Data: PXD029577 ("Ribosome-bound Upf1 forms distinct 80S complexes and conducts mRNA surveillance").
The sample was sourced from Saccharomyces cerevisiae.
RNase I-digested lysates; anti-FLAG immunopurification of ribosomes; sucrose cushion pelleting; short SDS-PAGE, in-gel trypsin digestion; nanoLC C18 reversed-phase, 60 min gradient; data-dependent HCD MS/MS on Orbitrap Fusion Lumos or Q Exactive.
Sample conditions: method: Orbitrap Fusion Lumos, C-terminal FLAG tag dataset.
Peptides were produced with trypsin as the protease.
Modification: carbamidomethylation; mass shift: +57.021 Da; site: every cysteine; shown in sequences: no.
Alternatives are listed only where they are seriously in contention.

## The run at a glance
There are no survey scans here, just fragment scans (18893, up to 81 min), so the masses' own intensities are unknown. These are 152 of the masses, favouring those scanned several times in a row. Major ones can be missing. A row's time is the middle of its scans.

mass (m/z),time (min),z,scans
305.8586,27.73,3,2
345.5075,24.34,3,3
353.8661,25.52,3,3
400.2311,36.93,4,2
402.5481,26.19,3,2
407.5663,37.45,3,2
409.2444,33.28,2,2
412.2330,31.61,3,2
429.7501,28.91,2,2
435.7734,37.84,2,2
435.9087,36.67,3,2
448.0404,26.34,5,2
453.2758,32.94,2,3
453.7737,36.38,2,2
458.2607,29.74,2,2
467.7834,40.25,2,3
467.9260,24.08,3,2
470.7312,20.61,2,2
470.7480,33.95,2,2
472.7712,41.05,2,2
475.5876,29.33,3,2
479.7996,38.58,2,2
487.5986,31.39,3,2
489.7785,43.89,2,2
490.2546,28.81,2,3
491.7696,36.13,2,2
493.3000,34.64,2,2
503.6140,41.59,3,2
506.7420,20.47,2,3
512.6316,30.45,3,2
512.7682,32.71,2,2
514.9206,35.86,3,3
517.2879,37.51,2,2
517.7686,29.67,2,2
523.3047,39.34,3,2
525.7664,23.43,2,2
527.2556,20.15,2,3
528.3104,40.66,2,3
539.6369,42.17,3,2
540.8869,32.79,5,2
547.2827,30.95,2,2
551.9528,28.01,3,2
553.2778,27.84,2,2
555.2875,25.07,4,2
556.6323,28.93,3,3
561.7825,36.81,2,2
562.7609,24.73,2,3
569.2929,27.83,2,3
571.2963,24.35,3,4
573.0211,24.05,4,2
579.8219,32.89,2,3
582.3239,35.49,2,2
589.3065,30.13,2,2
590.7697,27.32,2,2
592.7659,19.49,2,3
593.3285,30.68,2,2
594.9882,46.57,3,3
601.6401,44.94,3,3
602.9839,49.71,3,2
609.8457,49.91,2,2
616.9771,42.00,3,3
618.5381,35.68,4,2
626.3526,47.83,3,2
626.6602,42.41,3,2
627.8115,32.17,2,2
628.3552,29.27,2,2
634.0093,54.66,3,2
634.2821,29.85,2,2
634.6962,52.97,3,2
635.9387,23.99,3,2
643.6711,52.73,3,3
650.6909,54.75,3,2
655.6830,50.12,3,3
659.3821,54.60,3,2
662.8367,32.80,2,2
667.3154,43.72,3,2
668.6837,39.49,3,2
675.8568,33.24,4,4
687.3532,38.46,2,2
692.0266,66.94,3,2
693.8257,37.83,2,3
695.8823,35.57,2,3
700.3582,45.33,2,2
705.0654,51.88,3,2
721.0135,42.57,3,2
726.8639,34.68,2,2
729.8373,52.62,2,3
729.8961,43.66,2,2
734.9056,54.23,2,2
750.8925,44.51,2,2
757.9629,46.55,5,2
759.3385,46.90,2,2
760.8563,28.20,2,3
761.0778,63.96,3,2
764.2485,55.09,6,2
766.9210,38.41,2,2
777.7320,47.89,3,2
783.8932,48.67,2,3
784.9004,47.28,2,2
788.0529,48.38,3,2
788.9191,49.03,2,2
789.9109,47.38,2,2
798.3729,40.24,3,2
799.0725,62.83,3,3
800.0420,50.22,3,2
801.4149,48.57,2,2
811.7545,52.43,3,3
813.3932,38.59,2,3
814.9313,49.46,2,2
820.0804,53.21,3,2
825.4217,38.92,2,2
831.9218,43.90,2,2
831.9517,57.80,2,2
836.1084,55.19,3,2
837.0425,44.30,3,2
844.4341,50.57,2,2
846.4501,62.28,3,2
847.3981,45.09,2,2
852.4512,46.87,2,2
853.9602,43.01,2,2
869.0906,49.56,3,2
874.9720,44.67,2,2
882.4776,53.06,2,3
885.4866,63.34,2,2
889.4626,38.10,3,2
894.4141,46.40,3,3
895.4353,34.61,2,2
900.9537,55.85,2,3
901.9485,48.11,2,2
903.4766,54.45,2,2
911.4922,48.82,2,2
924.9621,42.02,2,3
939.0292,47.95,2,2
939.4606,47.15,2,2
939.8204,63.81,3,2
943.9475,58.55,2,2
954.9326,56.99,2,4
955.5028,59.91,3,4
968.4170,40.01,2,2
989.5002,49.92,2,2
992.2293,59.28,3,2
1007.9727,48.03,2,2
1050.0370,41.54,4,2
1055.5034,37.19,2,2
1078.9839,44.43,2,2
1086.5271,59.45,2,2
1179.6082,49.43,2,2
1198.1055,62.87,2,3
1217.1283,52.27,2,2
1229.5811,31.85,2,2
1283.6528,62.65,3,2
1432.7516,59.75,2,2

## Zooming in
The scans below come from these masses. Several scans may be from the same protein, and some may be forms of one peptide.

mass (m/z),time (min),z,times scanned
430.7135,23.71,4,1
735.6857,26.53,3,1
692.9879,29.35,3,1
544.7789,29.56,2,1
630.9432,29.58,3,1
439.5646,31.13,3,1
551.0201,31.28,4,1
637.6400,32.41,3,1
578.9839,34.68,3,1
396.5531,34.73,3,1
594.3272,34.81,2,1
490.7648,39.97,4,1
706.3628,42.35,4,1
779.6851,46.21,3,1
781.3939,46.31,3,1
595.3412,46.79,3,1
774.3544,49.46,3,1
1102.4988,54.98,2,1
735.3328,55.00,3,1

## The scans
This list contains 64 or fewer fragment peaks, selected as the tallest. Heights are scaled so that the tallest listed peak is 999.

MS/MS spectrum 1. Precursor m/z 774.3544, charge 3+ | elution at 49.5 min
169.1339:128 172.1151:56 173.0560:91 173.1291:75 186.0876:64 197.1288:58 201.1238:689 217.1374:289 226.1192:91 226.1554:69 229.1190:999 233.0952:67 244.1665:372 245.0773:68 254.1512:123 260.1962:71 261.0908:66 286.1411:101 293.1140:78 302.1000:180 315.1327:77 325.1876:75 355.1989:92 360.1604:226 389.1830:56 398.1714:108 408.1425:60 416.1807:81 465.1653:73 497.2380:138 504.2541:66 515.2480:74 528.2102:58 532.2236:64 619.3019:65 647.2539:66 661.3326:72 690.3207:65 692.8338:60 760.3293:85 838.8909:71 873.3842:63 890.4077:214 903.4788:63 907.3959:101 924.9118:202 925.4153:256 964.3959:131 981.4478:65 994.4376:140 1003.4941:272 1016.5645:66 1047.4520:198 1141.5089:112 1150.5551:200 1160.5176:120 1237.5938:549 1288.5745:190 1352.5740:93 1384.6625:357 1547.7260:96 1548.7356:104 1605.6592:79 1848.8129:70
Annotated peaks:
* 244.1665 = y(2) +PK
* 661.3326 = y(5) +CKE
* 890.4077 = y(7) +DN
* 1003.4941 = y(8) +L
* 1150.5551 = y(9) +F
* 1237.5938 = y(10) +S
* 619.3019 = y(10)^2
* 1384.6625 = y(11) +F
* 692.8338 = y(11)^2
* 1547.7260 = y(12) +Y
* 838.8909 = y(13)^2 +E
* 1848.8129 = y(15) +GD
* 924.9118 = y(15)^2
* 981.4478 = y(16)^2 +I
* 229.1190 = b(2) +VE
* 360.1604 = b(3) +M
* 226.1554 = y(2)-H2O
* 355.1989 = y(3)-H2O
* 873.3842 = y(7)-NH3
* 201.1238 = a(2)
* 173.0560 = int GD
* 233.0952 = int EM-CO
* 245.0773 = int DE
* 261.0908 = int EM
* 286.1411 = int IGD
* 293.1140 = int EY
* 302.1000 = int GDE
* 398.1714 = int YFS
* 408.1425 = int DEY
* 465.1653 = int GDEY
* 532.2236 = int NCKE
* 925.4153 = y(15)^2 M+1
* 1548.7356 = y(12) M+1
Likeliest peptide: VEMIGDEYFSFLDNCKEPK (confidence 99%)
From: T-complex protein 1 subunit gamma (CCT3, P39077)

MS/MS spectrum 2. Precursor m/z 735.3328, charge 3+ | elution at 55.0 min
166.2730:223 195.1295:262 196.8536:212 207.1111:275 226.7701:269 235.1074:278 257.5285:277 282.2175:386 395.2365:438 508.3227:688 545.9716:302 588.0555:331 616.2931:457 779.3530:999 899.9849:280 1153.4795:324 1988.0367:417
Annotated peaks:
* 616.2931 = y(4)
* 779.3530 = y(5) +Y
* 1153.4795 = y(8) +DCV
* 235.1074 = b(2) +YA
* 207.1111 = a(2)
Likeliest peptide: YALPYQTVDDCVYYFMR (confidence 90%)
From: Essential nuclear protein 1 (ENP1, P38333)

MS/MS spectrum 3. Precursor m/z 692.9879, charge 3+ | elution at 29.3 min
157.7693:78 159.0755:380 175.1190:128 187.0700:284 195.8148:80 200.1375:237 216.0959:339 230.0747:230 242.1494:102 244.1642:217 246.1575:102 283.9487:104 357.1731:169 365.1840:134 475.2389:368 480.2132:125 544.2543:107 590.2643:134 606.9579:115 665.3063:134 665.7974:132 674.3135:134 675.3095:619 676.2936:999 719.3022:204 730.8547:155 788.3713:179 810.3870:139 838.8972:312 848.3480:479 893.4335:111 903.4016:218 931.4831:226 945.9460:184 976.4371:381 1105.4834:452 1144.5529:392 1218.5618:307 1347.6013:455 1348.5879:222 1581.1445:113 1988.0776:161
Annotated peaks:
* 175.1190 = y(1) +R
* 475.2389 = y(3) +WN
* 590.2643 = y(4) +D
* 719.3022 = y(5) +E
* 848.3480 = y(6) +E
* 976.4371 = y(7) +K
* 1105.4834 = y(8) +E
* 1218.5618 = y(9) +I
* 1347.6013 = y(10) +E
* 674.3135 = y(10)^2
* 730.8547 = y(11)^2 +I
* 945.9460 = y(15)^2
* 187.0700 = b(2) +GE
* 480.2132 = y(7)-NH3^2
* 544.2543 = y(8)-H2O^2
* 665.3063 = y(10)-H2O^2
* 665.7974 = y(10)-NH3^2
* 893.4335 = y(14)-H2O^2
* 159.0755 = a(2)
* 216.0959 = int SQ
* 357.1731 = int NIE
Likeliest peptide: GESQTNIEIEKEEDWNR (confidence 99%)
From: T-complex protein 1 subunit gamma (CCT3, P39077)

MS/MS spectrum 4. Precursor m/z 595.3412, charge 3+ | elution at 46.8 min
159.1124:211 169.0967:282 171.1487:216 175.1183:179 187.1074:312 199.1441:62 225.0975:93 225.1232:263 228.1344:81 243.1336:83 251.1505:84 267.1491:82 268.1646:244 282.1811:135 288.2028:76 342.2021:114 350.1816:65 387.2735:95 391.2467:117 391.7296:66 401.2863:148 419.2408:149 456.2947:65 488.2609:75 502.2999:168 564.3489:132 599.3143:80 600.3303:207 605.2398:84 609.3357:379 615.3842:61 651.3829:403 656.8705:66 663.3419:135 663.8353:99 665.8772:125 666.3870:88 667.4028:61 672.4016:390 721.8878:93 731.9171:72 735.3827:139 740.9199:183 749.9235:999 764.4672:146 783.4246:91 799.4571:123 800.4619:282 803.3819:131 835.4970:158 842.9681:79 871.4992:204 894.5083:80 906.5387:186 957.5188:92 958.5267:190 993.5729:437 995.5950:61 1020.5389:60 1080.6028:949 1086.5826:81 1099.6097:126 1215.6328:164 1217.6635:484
Annotated peaks:
* 175.1183 = y(1) +R
* 288.2028 = y(2) +L
* 401.2863 = y(3) +L
* 564.3489 = y(4) +Y
* 651.3829 = y(5) +S
* 764.4672 = y(6) +L
* 835.4970 = y(7) +A
* 906.5387 = y(8) +A
* 993.5729 = y(9) +S
* 1080.6028 = y(10) +S
* 1217.6635 = y(11) +H
* 609.3357 = y(11)^2
* 665.8772 = y(12)^2 +L
* 749.9235 = y(14)^2 +PA
* 799.4571 = y(15)^2 +V
* 842.9681 = y(16)^2 +S
* 187.1074 = b(2) +VS
* 1020.5389 = b(11)
* 600.3303 = y(11)-H2O^2
* 656.8705 = y(12)-H2O^2
* 740.9199 = y(14)-H2O^2
* 169.0967 = b(2)-H2O
* 268.1646 = b(3)-H2O
* 159.1124 = a(2)
* 225.0975 = int HS
* 251.1505 = int LH
* 282.1811 = int PAL
* 419.2408 = int PALH
Likeliest peptide: VSVPALHSSAALSYLLR (confidence 99%)
From: Essential nuclear protein 1 (ENP1, P38333)

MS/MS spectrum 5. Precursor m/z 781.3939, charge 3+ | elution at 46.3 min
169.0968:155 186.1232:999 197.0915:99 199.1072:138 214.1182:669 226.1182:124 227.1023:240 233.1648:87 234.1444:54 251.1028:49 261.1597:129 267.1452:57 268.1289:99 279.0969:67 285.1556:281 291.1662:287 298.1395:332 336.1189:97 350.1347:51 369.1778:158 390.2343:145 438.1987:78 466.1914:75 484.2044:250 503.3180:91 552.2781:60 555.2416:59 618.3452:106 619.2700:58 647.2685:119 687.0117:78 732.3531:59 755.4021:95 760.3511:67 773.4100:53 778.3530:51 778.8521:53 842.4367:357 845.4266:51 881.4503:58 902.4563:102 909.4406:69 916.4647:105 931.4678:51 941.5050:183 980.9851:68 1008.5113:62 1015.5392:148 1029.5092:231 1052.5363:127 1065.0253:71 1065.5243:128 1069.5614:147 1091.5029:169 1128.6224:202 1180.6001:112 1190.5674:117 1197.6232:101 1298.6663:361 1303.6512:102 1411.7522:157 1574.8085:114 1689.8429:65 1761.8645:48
Annotated peaks:
* 234.1444 = y(2) +SK
* 291.1662 = y(3) +G
* 390.2343 = y(4) +V
* 503.3180 = y(5) +L
* 618.3452 = y(6) +D
* 755.4021 = y(7) +H
* 842.4367 = y(8) +S
* 941.5050 = y(9) +V
* 1069.5614 = y(10) +Q
* 1197.6232 = y(11) +Q
* 1298.6663 = y(12) +T
* 1411.7522 = y(13) +L
* 1574.8085 = y(14) +Y
* 1689.8429 = y(15) +D
* 845.4266 = y(15)^2
* 916.4647 = y(17)^2 +AA
* 980.9851 = y(18)^2 +E
* 1029.5092 = y(19)^2 +P
* 1065.0253 = y(20)^2 +A
* 214.1182 = b(2) +NV
* 285.1556 = b(3) +A
* 1052.5363 = y(10)-NH3
* 1180.6001 = y(11)-NH3
* 197.0915 = b(2)-NH3
* 267.1452 = b(3)-H2O
* 268.1289 = b(3)-NH3
* 186.1232 = a(2)
* 169.0968 = int AP
* 199.1072 = int PE-CO
* 227.1023 = int PE
* 251.1028 = int DY-CO
* 279.0969 = int DY
* 298.1395 = int APE
* 350.1347 = int ADY
* 369.1778 = int APEA
* 484.2044 = int PEAAD
* 647.2685 = int PEAADY
* 1065.5243 = y(20)^2 M+1
Likeliest peptide: NVAPEAADYLTQQVSHDLVGSK (confidence 99%)
From: Signal recognition particle receptor subunit alpha homolog (SRP101, P32916)

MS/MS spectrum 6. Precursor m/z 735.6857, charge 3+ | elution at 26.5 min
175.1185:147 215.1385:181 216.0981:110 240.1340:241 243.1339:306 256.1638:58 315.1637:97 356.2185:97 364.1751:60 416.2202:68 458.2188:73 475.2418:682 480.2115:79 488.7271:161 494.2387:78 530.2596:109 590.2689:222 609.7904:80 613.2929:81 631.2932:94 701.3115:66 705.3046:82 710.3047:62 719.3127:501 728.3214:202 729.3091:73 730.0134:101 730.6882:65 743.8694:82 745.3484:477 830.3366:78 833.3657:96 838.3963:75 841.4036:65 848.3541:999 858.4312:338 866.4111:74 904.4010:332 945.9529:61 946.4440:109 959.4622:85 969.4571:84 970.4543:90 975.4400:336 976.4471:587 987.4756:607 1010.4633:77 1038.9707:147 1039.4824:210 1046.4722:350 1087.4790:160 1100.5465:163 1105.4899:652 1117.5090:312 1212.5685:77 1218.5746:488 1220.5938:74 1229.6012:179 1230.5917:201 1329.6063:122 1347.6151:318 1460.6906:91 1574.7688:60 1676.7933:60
Against scan 3, the neutral mass is about 128.09 Da heavier. Recurring here: scan 3's y(4), y(5), y(6), y(7), y(8), y(9), y(10) and y(15)^2. Shifted by that mass: scan 3's b(2) to 315.1637 (b(3) here).
Annotated peaks:
* 175.1185 = y(1) +R
* 475.2418 = y(3) +WN
* 590.2689 = y(4) +D
* 719.3127 = y(5) +E
* 848.3541 = y(6) +E
* 976.4471 = y(7) +K
* 488.7271 = y(7)^2
* 1105.4899 = y(8) +E
* 1218.5746 = y(9) +I
* 609.7904 = y(9)^2
* 1347.6151 = y(10) +E
* 1460.6906 = y(11) +I
* 838.3963 = y(13)^2 +TN
* 945.9529 = y(15)^2 +SQ
* 1010.4633 = y(16)^2 +E
* 1038.9707 = y(17)^2 +G
* 315.1637 = b(3) +KGE
* 530.2596 = b(5) +SQ
* 631.2932 = b(6) +T
* 745.3484 = b(7) +N
* 858.4312 = b(8) +I
* 987.4756 = b(9) +E
* 494.2387 = b(9)^2
* 1100.5465 = b(10) +I
* 1229.6012 = b(11) +E
* 743.8694 = b(13)^2 +KE
* 458.2188 = y(3)-NH3
* 830.3366 = y(6)-H2O
* 480.2115 = y(7)-NH3^2
* 1087.4790 = y(8)-H2O
* 1329.6063 = y(10)-H2O
* 613.2929 = b(6)-H2O
* 728.3214 = b(7)-NH3
* 364.1751 = b(7)-H2O^2
* 841.4036 = b(8)-NH3
* 969.4571 = b(9)-H2O
* 970.4543 = b(9)-NH3
* 1212.5685 = b(11)-NH3
* 730.0134 = parent-NH3^3
* 215.1385 = int IE-CO
* 216.0981 = int SQ
* 243.1339 = int IE
* 356.2185 = int IEI
Likeliest peptide: KGESQTNIEIEKEEDWNR (confidence 99%)
From: T-complex protein 1 subunit gamma (CCT3, P39077)

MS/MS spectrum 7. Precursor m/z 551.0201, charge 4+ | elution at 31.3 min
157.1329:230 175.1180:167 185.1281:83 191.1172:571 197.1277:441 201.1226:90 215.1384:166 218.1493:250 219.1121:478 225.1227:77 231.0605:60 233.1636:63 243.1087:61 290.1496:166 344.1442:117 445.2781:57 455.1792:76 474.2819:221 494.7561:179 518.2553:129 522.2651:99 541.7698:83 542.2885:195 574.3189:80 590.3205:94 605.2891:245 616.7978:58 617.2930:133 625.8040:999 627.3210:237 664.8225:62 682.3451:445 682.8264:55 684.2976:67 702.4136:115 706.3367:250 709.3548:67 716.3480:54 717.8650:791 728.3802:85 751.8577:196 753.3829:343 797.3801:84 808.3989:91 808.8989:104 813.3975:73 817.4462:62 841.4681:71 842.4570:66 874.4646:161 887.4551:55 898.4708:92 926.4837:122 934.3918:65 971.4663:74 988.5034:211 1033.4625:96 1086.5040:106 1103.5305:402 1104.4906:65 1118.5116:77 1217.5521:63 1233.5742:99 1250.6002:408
Annotated peaks:
* 218.1493 = y(2) +AK
* 518.2553 = y(5) +GNE
* 605.2891 = y(6) +S
* 706.3367 = y(7) +T
* 664.8225 = y(12)^2
* 751.8577 = y(14)^2 +SS
* 808.3989 = y(15)^2 +L
* 201.1226 = y(2)-NH3
* 225.1227 = b(2)-H2O
* 455.1792 = b(4)-H2O
* 215.1384 = a(2)
* 808.8989 = y(15)^2 M+1
Likeliest peptide: EIDDLLSSHKDEITSGNEAK (confidence 90%)
From: Signal recognition particle receptor subunit alpha homolog (SRP101, P32916)
Further peaks fit a co-eluting peptide: NQLRDWIR, 2+, precursor 550.80. Ions: y(1) 175.1180, b(2) 243.1087, y(3) 474.2819, b(5) 627.3210, b(6) 813.3975, b(7) 926.4837

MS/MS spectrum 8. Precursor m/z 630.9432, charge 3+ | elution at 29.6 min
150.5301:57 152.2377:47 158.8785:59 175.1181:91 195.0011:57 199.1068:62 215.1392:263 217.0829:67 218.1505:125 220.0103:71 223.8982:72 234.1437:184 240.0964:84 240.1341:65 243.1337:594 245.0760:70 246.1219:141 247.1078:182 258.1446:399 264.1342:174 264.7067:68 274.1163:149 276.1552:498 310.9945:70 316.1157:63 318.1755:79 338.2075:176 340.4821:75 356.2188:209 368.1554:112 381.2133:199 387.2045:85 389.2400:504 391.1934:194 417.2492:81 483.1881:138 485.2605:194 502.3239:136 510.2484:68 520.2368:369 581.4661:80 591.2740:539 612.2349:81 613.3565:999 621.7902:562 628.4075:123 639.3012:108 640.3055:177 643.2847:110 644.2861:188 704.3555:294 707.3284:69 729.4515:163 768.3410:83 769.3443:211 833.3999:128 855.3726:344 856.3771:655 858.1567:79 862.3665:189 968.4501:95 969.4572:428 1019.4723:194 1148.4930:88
Annotated peaks:
* 175.1181 = y(1) +R
* 391.1934 = y(3) +SE
* 520.2368 = y(4) +E
* 591.2740 = y(5) +A
* 704.3555 = y(6) +L
* 833.3999 = y(7) +E
* 1019.4723 = y(9) +GE
* 1148.4930 = y(10) +E
* 240.0964 = b(2)-H2O
* 368.1554 = b(3)-H2O
* 483.1881 = b(4)-H2O
Likeliest peptide: EQQDEIEGEELAESER (confidence 99%)
From: Essential nuclear protein 1 (ENP1, P38333)
Further peaks fit a co-eluting peptide: QYLSEEEFSK, 2+, precursor 630.29. Ions: y(2) 234.1437, y(3) 381.2133, y(5) 639.3012, y(6) 768.3410, y(7) 855.3726

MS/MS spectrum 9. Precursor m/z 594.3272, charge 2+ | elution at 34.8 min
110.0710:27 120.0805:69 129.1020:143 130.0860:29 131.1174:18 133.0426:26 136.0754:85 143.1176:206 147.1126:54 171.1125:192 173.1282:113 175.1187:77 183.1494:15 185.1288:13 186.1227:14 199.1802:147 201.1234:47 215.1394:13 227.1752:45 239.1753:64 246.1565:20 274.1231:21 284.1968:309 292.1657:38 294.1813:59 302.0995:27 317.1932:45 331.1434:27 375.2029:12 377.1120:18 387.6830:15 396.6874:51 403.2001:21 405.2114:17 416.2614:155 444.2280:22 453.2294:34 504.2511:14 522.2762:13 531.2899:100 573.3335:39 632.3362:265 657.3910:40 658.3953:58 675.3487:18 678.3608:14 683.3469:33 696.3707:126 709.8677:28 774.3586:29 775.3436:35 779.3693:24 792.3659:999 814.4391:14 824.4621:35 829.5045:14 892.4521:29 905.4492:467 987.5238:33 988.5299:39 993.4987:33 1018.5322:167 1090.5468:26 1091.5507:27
Annotated peaks:
* 147.1126 = y(1) +K
* 294.1813 = y(2) +F
* 696.3707 = y(6)
* 824.4621 = y(7) +K
* 987.5238 = y(8) +Y
* 201.1234 = b(2) +SL
* 129.1020 = y(1)-H2O
* 130.0860 = y(1)-NH3
* 678.3608 = y(6)-H2O
* 173.1282 = a(2)
* 120.0805 = imm F
* 136.0754 = imm Y
* 988.5299 = y(8) M+1
Likeliest peptide: SLYKPSAFFK (confidence 90%)
From: Essential nuclear protein 1 (ENP1, P38333)
Further peaks fit a co-eluting peptide: GILICTDVAAR, 2+, precursor 594.82. Ions: b(2) 171.1125, y(1) 175.1187, y(2) 246.1565, b(3) 284.1968, y(3) 317.1932, y(4) 416.2614, y(5) 531.2899, y(6) 632.3362, y(7) 792.3659, y(8) 905.4492, y(9) 1018.5322

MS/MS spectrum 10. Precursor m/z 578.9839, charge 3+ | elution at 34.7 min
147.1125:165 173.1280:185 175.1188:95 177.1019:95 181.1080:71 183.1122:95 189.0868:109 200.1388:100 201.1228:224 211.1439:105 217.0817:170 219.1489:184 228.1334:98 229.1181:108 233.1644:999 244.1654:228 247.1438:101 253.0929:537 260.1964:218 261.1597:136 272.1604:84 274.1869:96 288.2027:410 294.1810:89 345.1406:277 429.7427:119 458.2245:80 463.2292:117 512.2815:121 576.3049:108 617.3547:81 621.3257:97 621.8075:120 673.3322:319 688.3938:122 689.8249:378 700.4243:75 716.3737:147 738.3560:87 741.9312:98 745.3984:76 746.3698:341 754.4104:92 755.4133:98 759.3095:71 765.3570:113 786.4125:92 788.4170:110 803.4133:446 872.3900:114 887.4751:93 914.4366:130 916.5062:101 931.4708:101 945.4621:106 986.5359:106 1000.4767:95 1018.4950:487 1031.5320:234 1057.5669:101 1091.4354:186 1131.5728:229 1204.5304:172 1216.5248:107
Annotated peaks:
* 147.1125 = y(1) +K
* 260.1964 = y(2) +L
* 617.3547 = y(6)
* 688.3938 = y(7) +A
* 803.4133 = y(8) +D
* 916.5062 = y(9) +L
* 1031.5320 = y(10) +D
* 741.9312 = y(14)^2
* 253.0929 = b(2) +HD
* 463.2292 = b(4) +PL
* 576.3049 = b(5) +L
* 201.1228 = y(4)-NH3^2
* 272.1604 = int GTL
Likeliest peptide: HDPLLKDLDAAQGTLK (confidence 99%)
From: Essential nuclear protein 1 (ENP1, P38333)

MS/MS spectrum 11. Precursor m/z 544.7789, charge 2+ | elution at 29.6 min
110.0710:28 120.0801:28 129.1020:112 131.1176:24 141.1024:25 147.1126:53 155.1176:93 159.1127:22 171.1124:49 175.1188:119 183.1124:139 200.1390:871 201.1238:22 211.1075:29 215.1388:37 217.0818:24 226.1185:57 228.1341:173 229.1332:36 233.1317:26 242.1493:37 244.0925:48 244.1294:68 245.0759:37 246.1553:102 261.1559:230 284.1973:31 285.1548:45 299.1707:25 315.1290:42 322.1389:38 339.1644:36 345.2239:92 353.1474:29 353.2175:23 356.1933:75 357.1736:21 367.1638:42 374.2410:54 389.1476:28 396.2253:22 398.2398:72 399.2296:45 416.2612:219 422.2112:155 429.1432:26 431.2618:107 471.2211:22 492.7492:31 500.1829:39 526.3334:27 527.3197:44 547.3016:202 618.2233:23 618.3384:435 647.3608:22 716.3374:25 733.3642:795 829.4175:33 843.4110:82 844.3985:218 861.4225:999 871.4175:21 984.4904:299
Annotated peaks:
* 175.1188 = y(1) +R
* 246.1553 = y(2) +A
* 345.2239 = y(3) +V
* 416.2612 = y(4) +A
* 547.3016 = y(5) +M
* 618.3384 = y(6) +A
* 733.3642 = y(7) +D
* 861.4225 = y(8) +Q
* 228.1341 = b(2) +NL
* 356.1933 = b(3) +Q
* 471.2211 = b(4) +D
* 716.3374 = y(7)-NH3
* 844.3985 = y(8)-NH3
* 422.2112 = y(8)-H2O^2
* 211.1075 = b(2)-NH3
* 339.1644 = b(3)-NH3
* 200.1390 = a(2)
* 171.1124 = int AV
* 242.1493 = int LQ
* 244.0925 = int QD
* 315.1290 = int QDA
* 357.1736 = int LQD
* 389.1476 = int DAMA
Likeliest peptide: NLQDAMAVAR (confidence 99%)
From: T-complex protein 1 subunit gamma (CCT3, P39077)

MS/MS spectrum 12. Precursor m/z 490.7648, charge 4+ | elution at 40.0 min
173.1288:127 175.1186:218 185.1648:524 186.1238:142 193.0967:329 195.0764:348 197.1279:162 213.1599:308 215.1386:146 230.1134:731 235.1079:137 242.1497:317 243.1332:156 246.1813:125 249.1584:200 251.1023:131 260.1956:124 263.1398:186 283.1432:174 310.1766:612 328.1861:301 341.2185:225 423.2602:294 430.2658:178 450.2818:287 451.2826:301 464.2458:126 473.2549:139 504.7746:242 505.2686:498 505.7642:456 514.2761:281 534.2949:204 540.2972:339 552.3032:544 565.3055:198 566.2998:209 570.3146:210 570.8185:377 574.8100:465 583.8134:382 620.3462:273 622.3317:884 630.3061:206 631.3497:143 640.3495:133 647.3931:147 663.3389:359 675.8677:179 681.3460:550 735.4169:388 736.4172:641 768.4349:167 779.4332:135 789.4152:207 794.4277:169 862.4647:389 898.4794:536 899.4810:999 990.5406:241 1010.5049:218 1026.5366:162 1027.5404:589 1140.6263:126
Annotated peaks:
* 310.1766 = y(2) +YK
* 423.2602 = y(3) +L
* 552.3032 = y(4) +E
* 681.3460 = y(5) +E
* 794.4277 = y(6) +L
* 186.1238 = b(2) +GK
* 504.7746 = b(9)^2
* 540.2972 = b(10)^2 +A
* 583.8134 = b(11)^2 +S
* 640.3495 = b(12)^2 +L
* 534.2949 = y(4)-H2O
* 663.3389 = y(5)-H2O
* 283.1432 = b(3)-H2O
* 990.5406 = b(9)-H2O
* 574.8100 = b(11)-H2O^2
* 631.3497 = b(12)-H2O^2
Likeliest peptide: GKDIKHEISASLEELYK (confidence 99%)
From: Mitochondrial protein import protein MAS5 (YDJ1, P25491)
Further peaks fit a co-eluting peptide: TQVLQYLGDKFR, 3+, precursor 489.94. Ions: y(1) 175.1186, b(2) 230.1134, y(3) 450.2818, y(4) 565.3055, y(5) 622.3317, y(6) 735.4169, y(7) 898.4794, y(8) 1026.5366

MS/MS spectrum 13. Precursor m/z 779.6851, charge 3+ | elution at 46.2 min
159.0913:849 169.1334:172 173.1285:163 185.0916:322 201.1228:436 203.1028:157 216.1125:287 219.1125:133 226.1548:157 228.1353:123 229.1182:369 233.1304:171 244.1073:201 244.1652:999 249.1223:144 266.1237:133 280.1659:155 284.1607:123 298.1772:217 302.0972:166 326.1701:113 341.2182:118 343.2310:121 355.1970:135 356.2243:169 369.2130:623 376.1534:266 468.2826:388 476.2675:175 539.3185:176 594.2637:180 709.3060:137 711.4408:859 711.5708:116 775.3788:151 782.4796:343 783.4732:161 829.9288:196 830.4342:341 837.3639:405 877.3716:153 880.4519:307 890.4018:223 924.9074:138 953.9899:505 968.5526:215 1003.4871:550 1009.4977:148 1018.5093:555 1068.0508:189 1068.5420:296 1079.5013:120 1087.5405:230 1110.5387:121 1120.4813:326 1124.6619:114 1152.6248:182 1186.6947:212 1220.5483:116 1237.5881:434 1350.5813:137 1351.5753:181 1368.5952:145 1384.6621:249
Relative to scan 1, the neutral mass is about 15.99 Da heavier. Recurring here: that scan's b(2), y(2), y(7), y(8), y(10), y(11) and y(15)^2. Moved by the same mass: that scan's b(3) to 376.1534.
Annotated peaks:
* 244.1652 = y(2) +PK
* 775.3788 = y(6)
* 890.4018 = y(7) +D
* 1003.4871 = y(8) +L
* 1237.5881 = y(10) +SF
* 1384.6621 = y(11) +F
* 924.9074 = y(15)^2
* 229.1182 = b(2) +VE
* 376.1534 = b(3) +M[Oxidation]
* 226.1548 = y(2)-H2O
* 355.1970 = y(3)-H2O
* 201.1228 = a(2)
* 302.0972 = int GDE
Likeliest peptide: VEM[Oxidation]IGDEYFSFLDNCKEPK (confidence 99%)
From: T-complex protein 1 subunit gamma (CCT3, P39077)

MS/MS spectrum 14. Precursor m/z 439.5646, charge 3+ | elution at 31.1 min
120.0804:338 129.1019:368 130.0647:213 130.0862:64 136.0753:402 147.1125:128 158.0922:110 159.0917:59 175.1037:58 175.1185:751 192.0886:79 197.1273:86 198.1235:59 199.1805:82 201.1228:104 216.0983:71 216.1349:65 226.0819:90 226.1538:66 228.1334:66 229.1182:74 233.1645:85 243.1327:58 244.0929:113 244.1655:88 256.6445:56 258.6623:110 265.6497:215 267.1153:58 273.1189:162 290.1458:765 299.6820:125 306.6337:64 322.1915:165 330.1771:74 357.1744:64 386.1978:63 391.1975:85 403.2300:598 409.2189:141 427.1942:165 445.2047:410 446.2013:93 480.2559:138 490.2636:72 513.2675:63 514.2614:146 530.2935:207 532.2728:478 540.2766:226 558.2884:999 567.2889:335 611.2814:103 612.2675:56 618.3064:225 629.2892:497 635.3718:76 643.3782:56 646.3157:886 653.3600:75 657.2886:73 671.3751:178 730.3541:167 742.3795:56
Annotated peaks:
* 175.1185 = y(1) +R
* 290.1458 = y(2) +D
* 403.2300 = y(3) +I
* 532.2728 = y(4) +E
* 646.3157 = y(5) +N
* 330.1771 = b(4)
* 445.2047 = b(5) +D
* 558.2884 = b(6) +I
* 671.3751 = b(7) +L
* 158.0922 = y(1)-NH3
* 273.1189 = y(2)-NH3
* 514.2614 = y(4)-H2O
* 629.2892 = y(5)-NH3
* 742.3795 = y(6)-NH3
* 427.1942 = b(5)-H2O
* 540.2766 = b(6)-H2O
* 653.3600 = b(7)-H2O
* 530.2935 = a(6)
* 643.3782 = a(7)
* 198.1235 = int SK-H2O
* 201.1228 = int DI-CO
* 216.0983 = int NE-CO
* 216.1349 = int SK
* 226.0819 = int NE-H2O
* 228.1334 = int LN
* 229.1182 = int DI
* 243.1327 = int EI
* 244.0929 = int NE
* 357.1744 = int LNE
Likeliest peptide: GGSKDILNEIDR (confidence 99%)
From: T-complex protein 1 subunit gamma (CCT3, P39077)
Further peaks fit a co-eluting peptide: FKDVVYSASFR, 3+, precursor 440.23. Ions: b(3) 391.1975, y(3) 409.2189, y(4) 480.2559, b(4) 490.2636, y(5) 567.2889, y(6) 730.3541

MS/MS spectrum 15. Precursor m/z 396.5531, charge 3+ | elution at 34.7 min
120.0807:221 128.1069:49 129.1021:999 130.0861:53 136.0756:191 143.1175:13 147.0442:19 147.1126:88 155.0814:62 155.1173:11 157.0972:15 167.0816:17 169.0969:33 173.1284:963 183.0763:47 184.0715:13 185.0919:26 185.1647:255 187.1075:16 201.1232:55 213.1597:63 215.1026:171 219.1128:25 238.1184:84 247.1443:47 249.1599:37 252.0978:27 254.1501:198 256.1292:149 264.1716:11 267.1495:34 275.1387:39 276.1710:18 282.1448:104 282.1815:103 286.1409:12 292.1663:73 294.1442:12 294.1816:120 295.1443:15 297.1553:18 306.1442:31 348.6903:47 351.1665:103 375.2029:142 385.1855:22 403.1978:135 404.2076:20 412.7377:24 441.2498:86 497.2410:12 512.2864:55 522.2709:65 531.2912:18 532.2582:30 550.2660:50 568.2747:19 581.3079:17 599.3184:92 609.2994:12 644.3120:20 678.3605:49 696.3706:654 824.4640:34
The same neutral mass as scan 9, in a different charge state and at about the same time. The peaks in common include that scan's b(2), y(1), y(2), y(6) and y(7).
Annotated peaks:
* 147.1126 = y(1) +K
* 294.1816 = y(2) +F
* 441.2498 = y(3) +F
* 512.2864 = y(4) +A
* 599.3184 = y(5) +S
* 696.3706 = y(6) +P
* 348.6903 = y(6)^2
* 824.4640 = y(7) +K
* 412.7377 = y(7)^2
* 201.1232 = b(2) +SL
* 129.1021 = y(1)-H2O
* 130.0861 = y(1)-NH3
* 276.1710 = y(2)-H2O
* 581.3079 = y(5)-H2O
* 678.3605 = y(6)-H2O
* 173.1284 = a(2)
* 157.0972 = int PS-CO
* 167.0816 = int PS-H2O
* 185.0919 = int PS
* 219.1128 = int AF
* 238.1184 = int PSA-H2O
* 256.1292 = int PSA
* 264.1716 = int YK-CO
* 267.1495 = int FF-CO
* 292.1663 = int YK
* 295.1443 = int FF
* 306.1442 = int SAF
* 403.1978 = int PSAF
* 550.2660 = int PSAFF
* 120.0807 = imm F
* 136.0756 = imm Y
Likeliest peptide: SLYKPSAFFK (confidence 99%)
From: Essential nuclear protein 1 (ENP1, P38333)

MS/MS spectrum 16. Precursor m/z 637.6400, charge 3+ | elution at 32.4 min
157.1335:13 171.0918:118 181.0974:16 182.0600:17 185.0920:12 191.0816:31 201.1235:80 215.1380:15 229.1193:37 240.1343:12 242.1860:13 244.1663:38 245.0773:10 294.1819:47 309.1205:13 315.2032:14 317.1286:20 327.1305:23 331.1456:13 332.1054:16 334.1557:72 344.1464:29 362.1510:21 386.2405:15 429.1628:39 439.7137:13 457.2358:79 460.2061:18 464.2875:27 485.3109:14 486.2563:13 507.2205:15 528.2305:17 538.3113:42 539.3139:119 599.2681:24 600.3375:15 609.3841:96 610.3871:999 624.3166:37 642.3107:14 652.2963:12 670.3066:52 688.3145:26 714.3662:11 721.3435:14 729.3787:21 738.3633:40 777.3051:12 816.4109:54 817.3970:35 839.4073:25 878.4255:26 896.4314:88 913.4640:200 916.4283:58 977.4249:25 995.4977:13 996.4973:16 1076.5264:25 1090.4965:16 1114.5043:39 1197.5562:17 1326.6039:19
Annotated peaks:
* 294.1819 = y(2) +FK
* 464.2875 = y(4) +GL
* 624.3166 = y(5) +C
* 738.3633 = y(6) +N
* 839.4073 = y(7) +T
* 896.4314 = y(8) +G
* 995.4977 = y(9) +V
* 1197.5562 = y(11) +SD
* 1326.6039 = y(12) +E
* 229.1193 = b(2) +VE
* 344.1464 = b(3) +D
* 457.2358 = b(4) +L
* 714.3662 = b(6) +KE
* 916.4283 = b(8) +SD
* 721.3435 = y(6)-NH3
* 878.4255 = y(8)-H2O
* 439.7137 = y(8)-H2O^2
* 201.1235 = a(2)
* 331.1456 = int CGL
* 332.1054 = int NCG
* 460.2061 = int KESD
* 486.2563 = int EDLK
* 996.4973 = y(9) M+1
Likeliest peptide: VEDLKESDVGTNCGLFK (confidence 90%)
From: T-complex protein 1 subunit gamma (CCT3, P39077)

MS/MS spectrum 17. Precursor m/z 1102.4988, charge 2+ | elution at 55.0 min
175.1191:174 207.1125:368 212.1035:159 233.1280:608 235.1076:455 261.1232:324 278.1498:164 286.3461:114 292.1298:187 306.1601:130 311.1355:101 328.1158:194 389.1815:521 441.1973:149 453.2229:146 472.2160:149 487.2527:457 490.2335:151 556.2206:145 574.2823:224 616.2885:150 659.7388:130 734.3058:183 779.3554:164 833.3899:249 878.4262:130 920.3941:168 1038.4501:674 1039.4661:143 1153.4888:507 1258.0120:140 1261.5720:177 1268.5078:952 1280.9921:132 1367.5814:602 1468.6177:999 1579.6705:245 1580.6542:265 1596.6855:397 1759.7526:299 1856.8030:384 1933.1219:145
The same neutral mass as scan 2, in a different charge state and at about the same time. Recurring here: that scan's b(2), y(4), y(5) and y(8).
Annotated peaks:
* 175.1191 = y(1) +R
* 306.1601 = y(2) +M
* 453.2229 = y(3) +F
* 616.2885 = y(4) +Y
* 779.3554 = y(5) +Y
* 878.4262 = y(6) +V
* 1038.4501 = y(7) +C
* 1153.4888 = y(8) +D
* 1268.5078 = y(9) +D
* 1367.5814 = y(10) +V
* 1468.6177 = y(11) +T
* 1596.6855 = y(12) +Q
* 1759.7526 = y(13) +Y
* 1856.8030 = y(14) +P
* 235.1076 = b(2) +YA
* 1579.6705 = y(12)-NH3
* 920.3941 = y(14)-NH3^2
* 207.1125 = a(2)
* 233.1280 = int PY-CO
* 261.1232 = int PY
* 292.1298 = int YQ
* 389.1815 = int PYQ
* 490.2335 = int PYQT
Likeliest peptide: YALPYQTVDDCVYYFMR (confidence 99%)
From: Essential nuclear protein 1 (ENP1, P38333)

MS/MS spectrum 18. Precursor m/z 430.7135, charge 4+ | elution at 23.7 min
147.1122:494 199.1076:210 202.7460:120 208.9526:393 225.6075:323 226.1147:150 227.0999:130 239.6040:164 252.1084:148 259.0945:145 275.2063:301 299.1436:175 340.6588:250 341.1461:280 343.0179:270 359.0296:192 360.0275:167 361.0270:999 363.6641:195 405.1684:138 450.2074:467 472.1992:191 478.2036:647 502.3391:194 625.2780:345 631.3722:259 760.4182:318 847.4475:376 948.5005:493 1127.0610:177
Annotated peaks:
* 147.1122 = y(1) +K
* 275.2063 = y(2) +K
* 502.3391 = y(4) +NL
* 631.3722 = y(5) +E
* 760.4182 = y(6) +E
* 847.4475 = y(7) +S
* 948.5005 = y(8) +T
* 625.2780 = b(5)
* 472.1992 = b(8)-NH3^2
* 341.1461 = int PEN
* 478.2036 = int PENH
Likeliest peptide: FPENHFTSEENLKK (confidence 99%)
From: Mitochondrial protein import protein MAS5 (YDJ1, P25491)

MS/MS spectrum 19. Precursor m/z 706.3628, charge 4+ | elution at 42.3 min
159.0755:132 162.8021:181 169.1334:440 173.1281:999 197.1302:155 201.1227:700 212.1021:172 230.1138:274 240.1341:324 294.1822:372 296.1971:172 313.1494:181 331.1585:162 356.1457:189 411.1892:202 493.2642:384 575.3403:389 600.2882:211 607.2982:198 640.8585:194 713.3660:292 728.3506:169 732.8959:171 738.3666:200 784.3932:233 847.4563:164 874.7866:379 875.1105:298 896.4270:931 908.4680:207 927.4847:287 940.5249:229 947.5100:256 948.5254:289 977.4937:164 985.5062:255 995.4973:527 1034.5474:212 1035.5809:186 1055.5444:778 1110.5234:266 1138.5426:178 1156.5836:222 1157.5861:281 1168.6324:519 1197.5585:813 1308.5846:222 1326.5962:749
Compared with scan 16, this peptide measures about 911.52 Da heavier. Recurring here: that scan's y(2), y(6), y(8), y(9), y(11) and y(12).
Annotated peaks:
* 294.1822 = y(2) +FK
* 738.3666 = y(6)
* 896.4270 = y(8) +GT
* 995.4973 = y(9) +V
* 1110.5234 = y(10) +D
* 1197.5585 = y(11) +S
* 1326.5962 = y(12) +E
* 784.3932 = y(14)^2 +LK
* 874.7866 = y(24)^3
* 908.4680 = y(25)^3 +T
* 201.1227 = b(2) +VT
* 607.2982 = y(5)-NH3
* 977.4937 = y(9)-H2O
* 1308.5846 = y(12)-H2O
* 240.1341 = b(3)-H2O
* 1034.5474 = b(20)-NH3^2
* 173.1281 = a(2)
* 159.0755 = int TG
* 212.1021 = int TGA-H2O
* 230.1138 = int TGA
* 331.1585 = int TGAT
Likeliest peptide: VTGATIVNRVEDLKESDVGTNCGLFK (confidence 90%)
From: T-complex protein 1 subunit gamma (CCT3, P39077)

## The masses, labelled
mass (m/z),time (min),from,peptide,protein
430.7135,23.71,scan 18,FPENHFTSEENLKK,YDJ1
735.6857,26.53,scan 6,KGESQTNIEIEKEEDWNR,CCT3
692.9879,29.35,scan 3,GESQTNIEIEKEEDWNR,CCT3
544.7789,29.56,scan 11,NLQDAMAVAR,CCT3
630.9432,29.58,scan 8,EQQDEIEGEELAESER,ENP1
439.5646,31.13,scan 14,GGSKDILNEIDR,CCT3
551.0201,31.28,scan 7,EIDDLLSSHKDEITSGNEAK,SRP101
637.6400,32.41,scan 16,VEDLKESDVGTNCGLFK,CCT3
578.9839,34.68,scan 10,HDPLLKDLDAAQGTLK,ENP1
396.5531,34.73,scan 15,SLYKPSAFFK,ENP1
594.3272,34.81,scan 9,SLYKPSAFFK,ENP1
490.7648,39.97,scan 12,GKDIKHEISASLEELYK,YDJ1
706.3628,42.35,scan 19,VTGATIVNRVEDLKESDVGTNCGLFK,CCT3
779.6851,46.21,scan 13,VEM[Oxidation]IGDEYFSFLDNCKEPK,CCT3
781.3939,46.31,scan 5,NVAPEAADYLTQQVSHDLVGSK,SRP101
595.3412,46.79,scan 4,VSVPALHSSAALSYLLR,ENP1
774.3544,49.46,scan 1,VEMIGDEYFSFLDNCKEPK,CCT3
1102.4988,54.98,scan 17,YALPYQTVDDCVYYFMR,ENP1
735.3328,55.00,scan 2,YALPYQTVDDCVYYFMR,ENP1

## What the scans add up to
- Scans 1, 3, 6, 11, 13, 14, 16 and 19: 7 peptides of T-complex protein 1 subunit gamma (CCT3, P39077). These scans cover residues 254-271, 331-375 and 383-404 of its 534 residues.
- Scans 2, 4, 8, 9, 10, 15 and 17: 5 peptides of Essential nuclear protein 1 (ENP1, P38333). These scans cover residues 14-29, 68-83, 310-319, 345-361 and 380-396 of its 483 residues.
- Scans 5 and 7: 2 peptides of Signal recognition particle receptor subunit alpha homolog (SRP101, P32916). These scans cover residues 265-284 and 326-347 of its 621 residues.
- Scans 12 and 18: 2 peptides of Mitochondrial protein import protein MAS5 (YDJ1, P25491). These scans cover residues 113-129 and 335-348 of its 409 residues.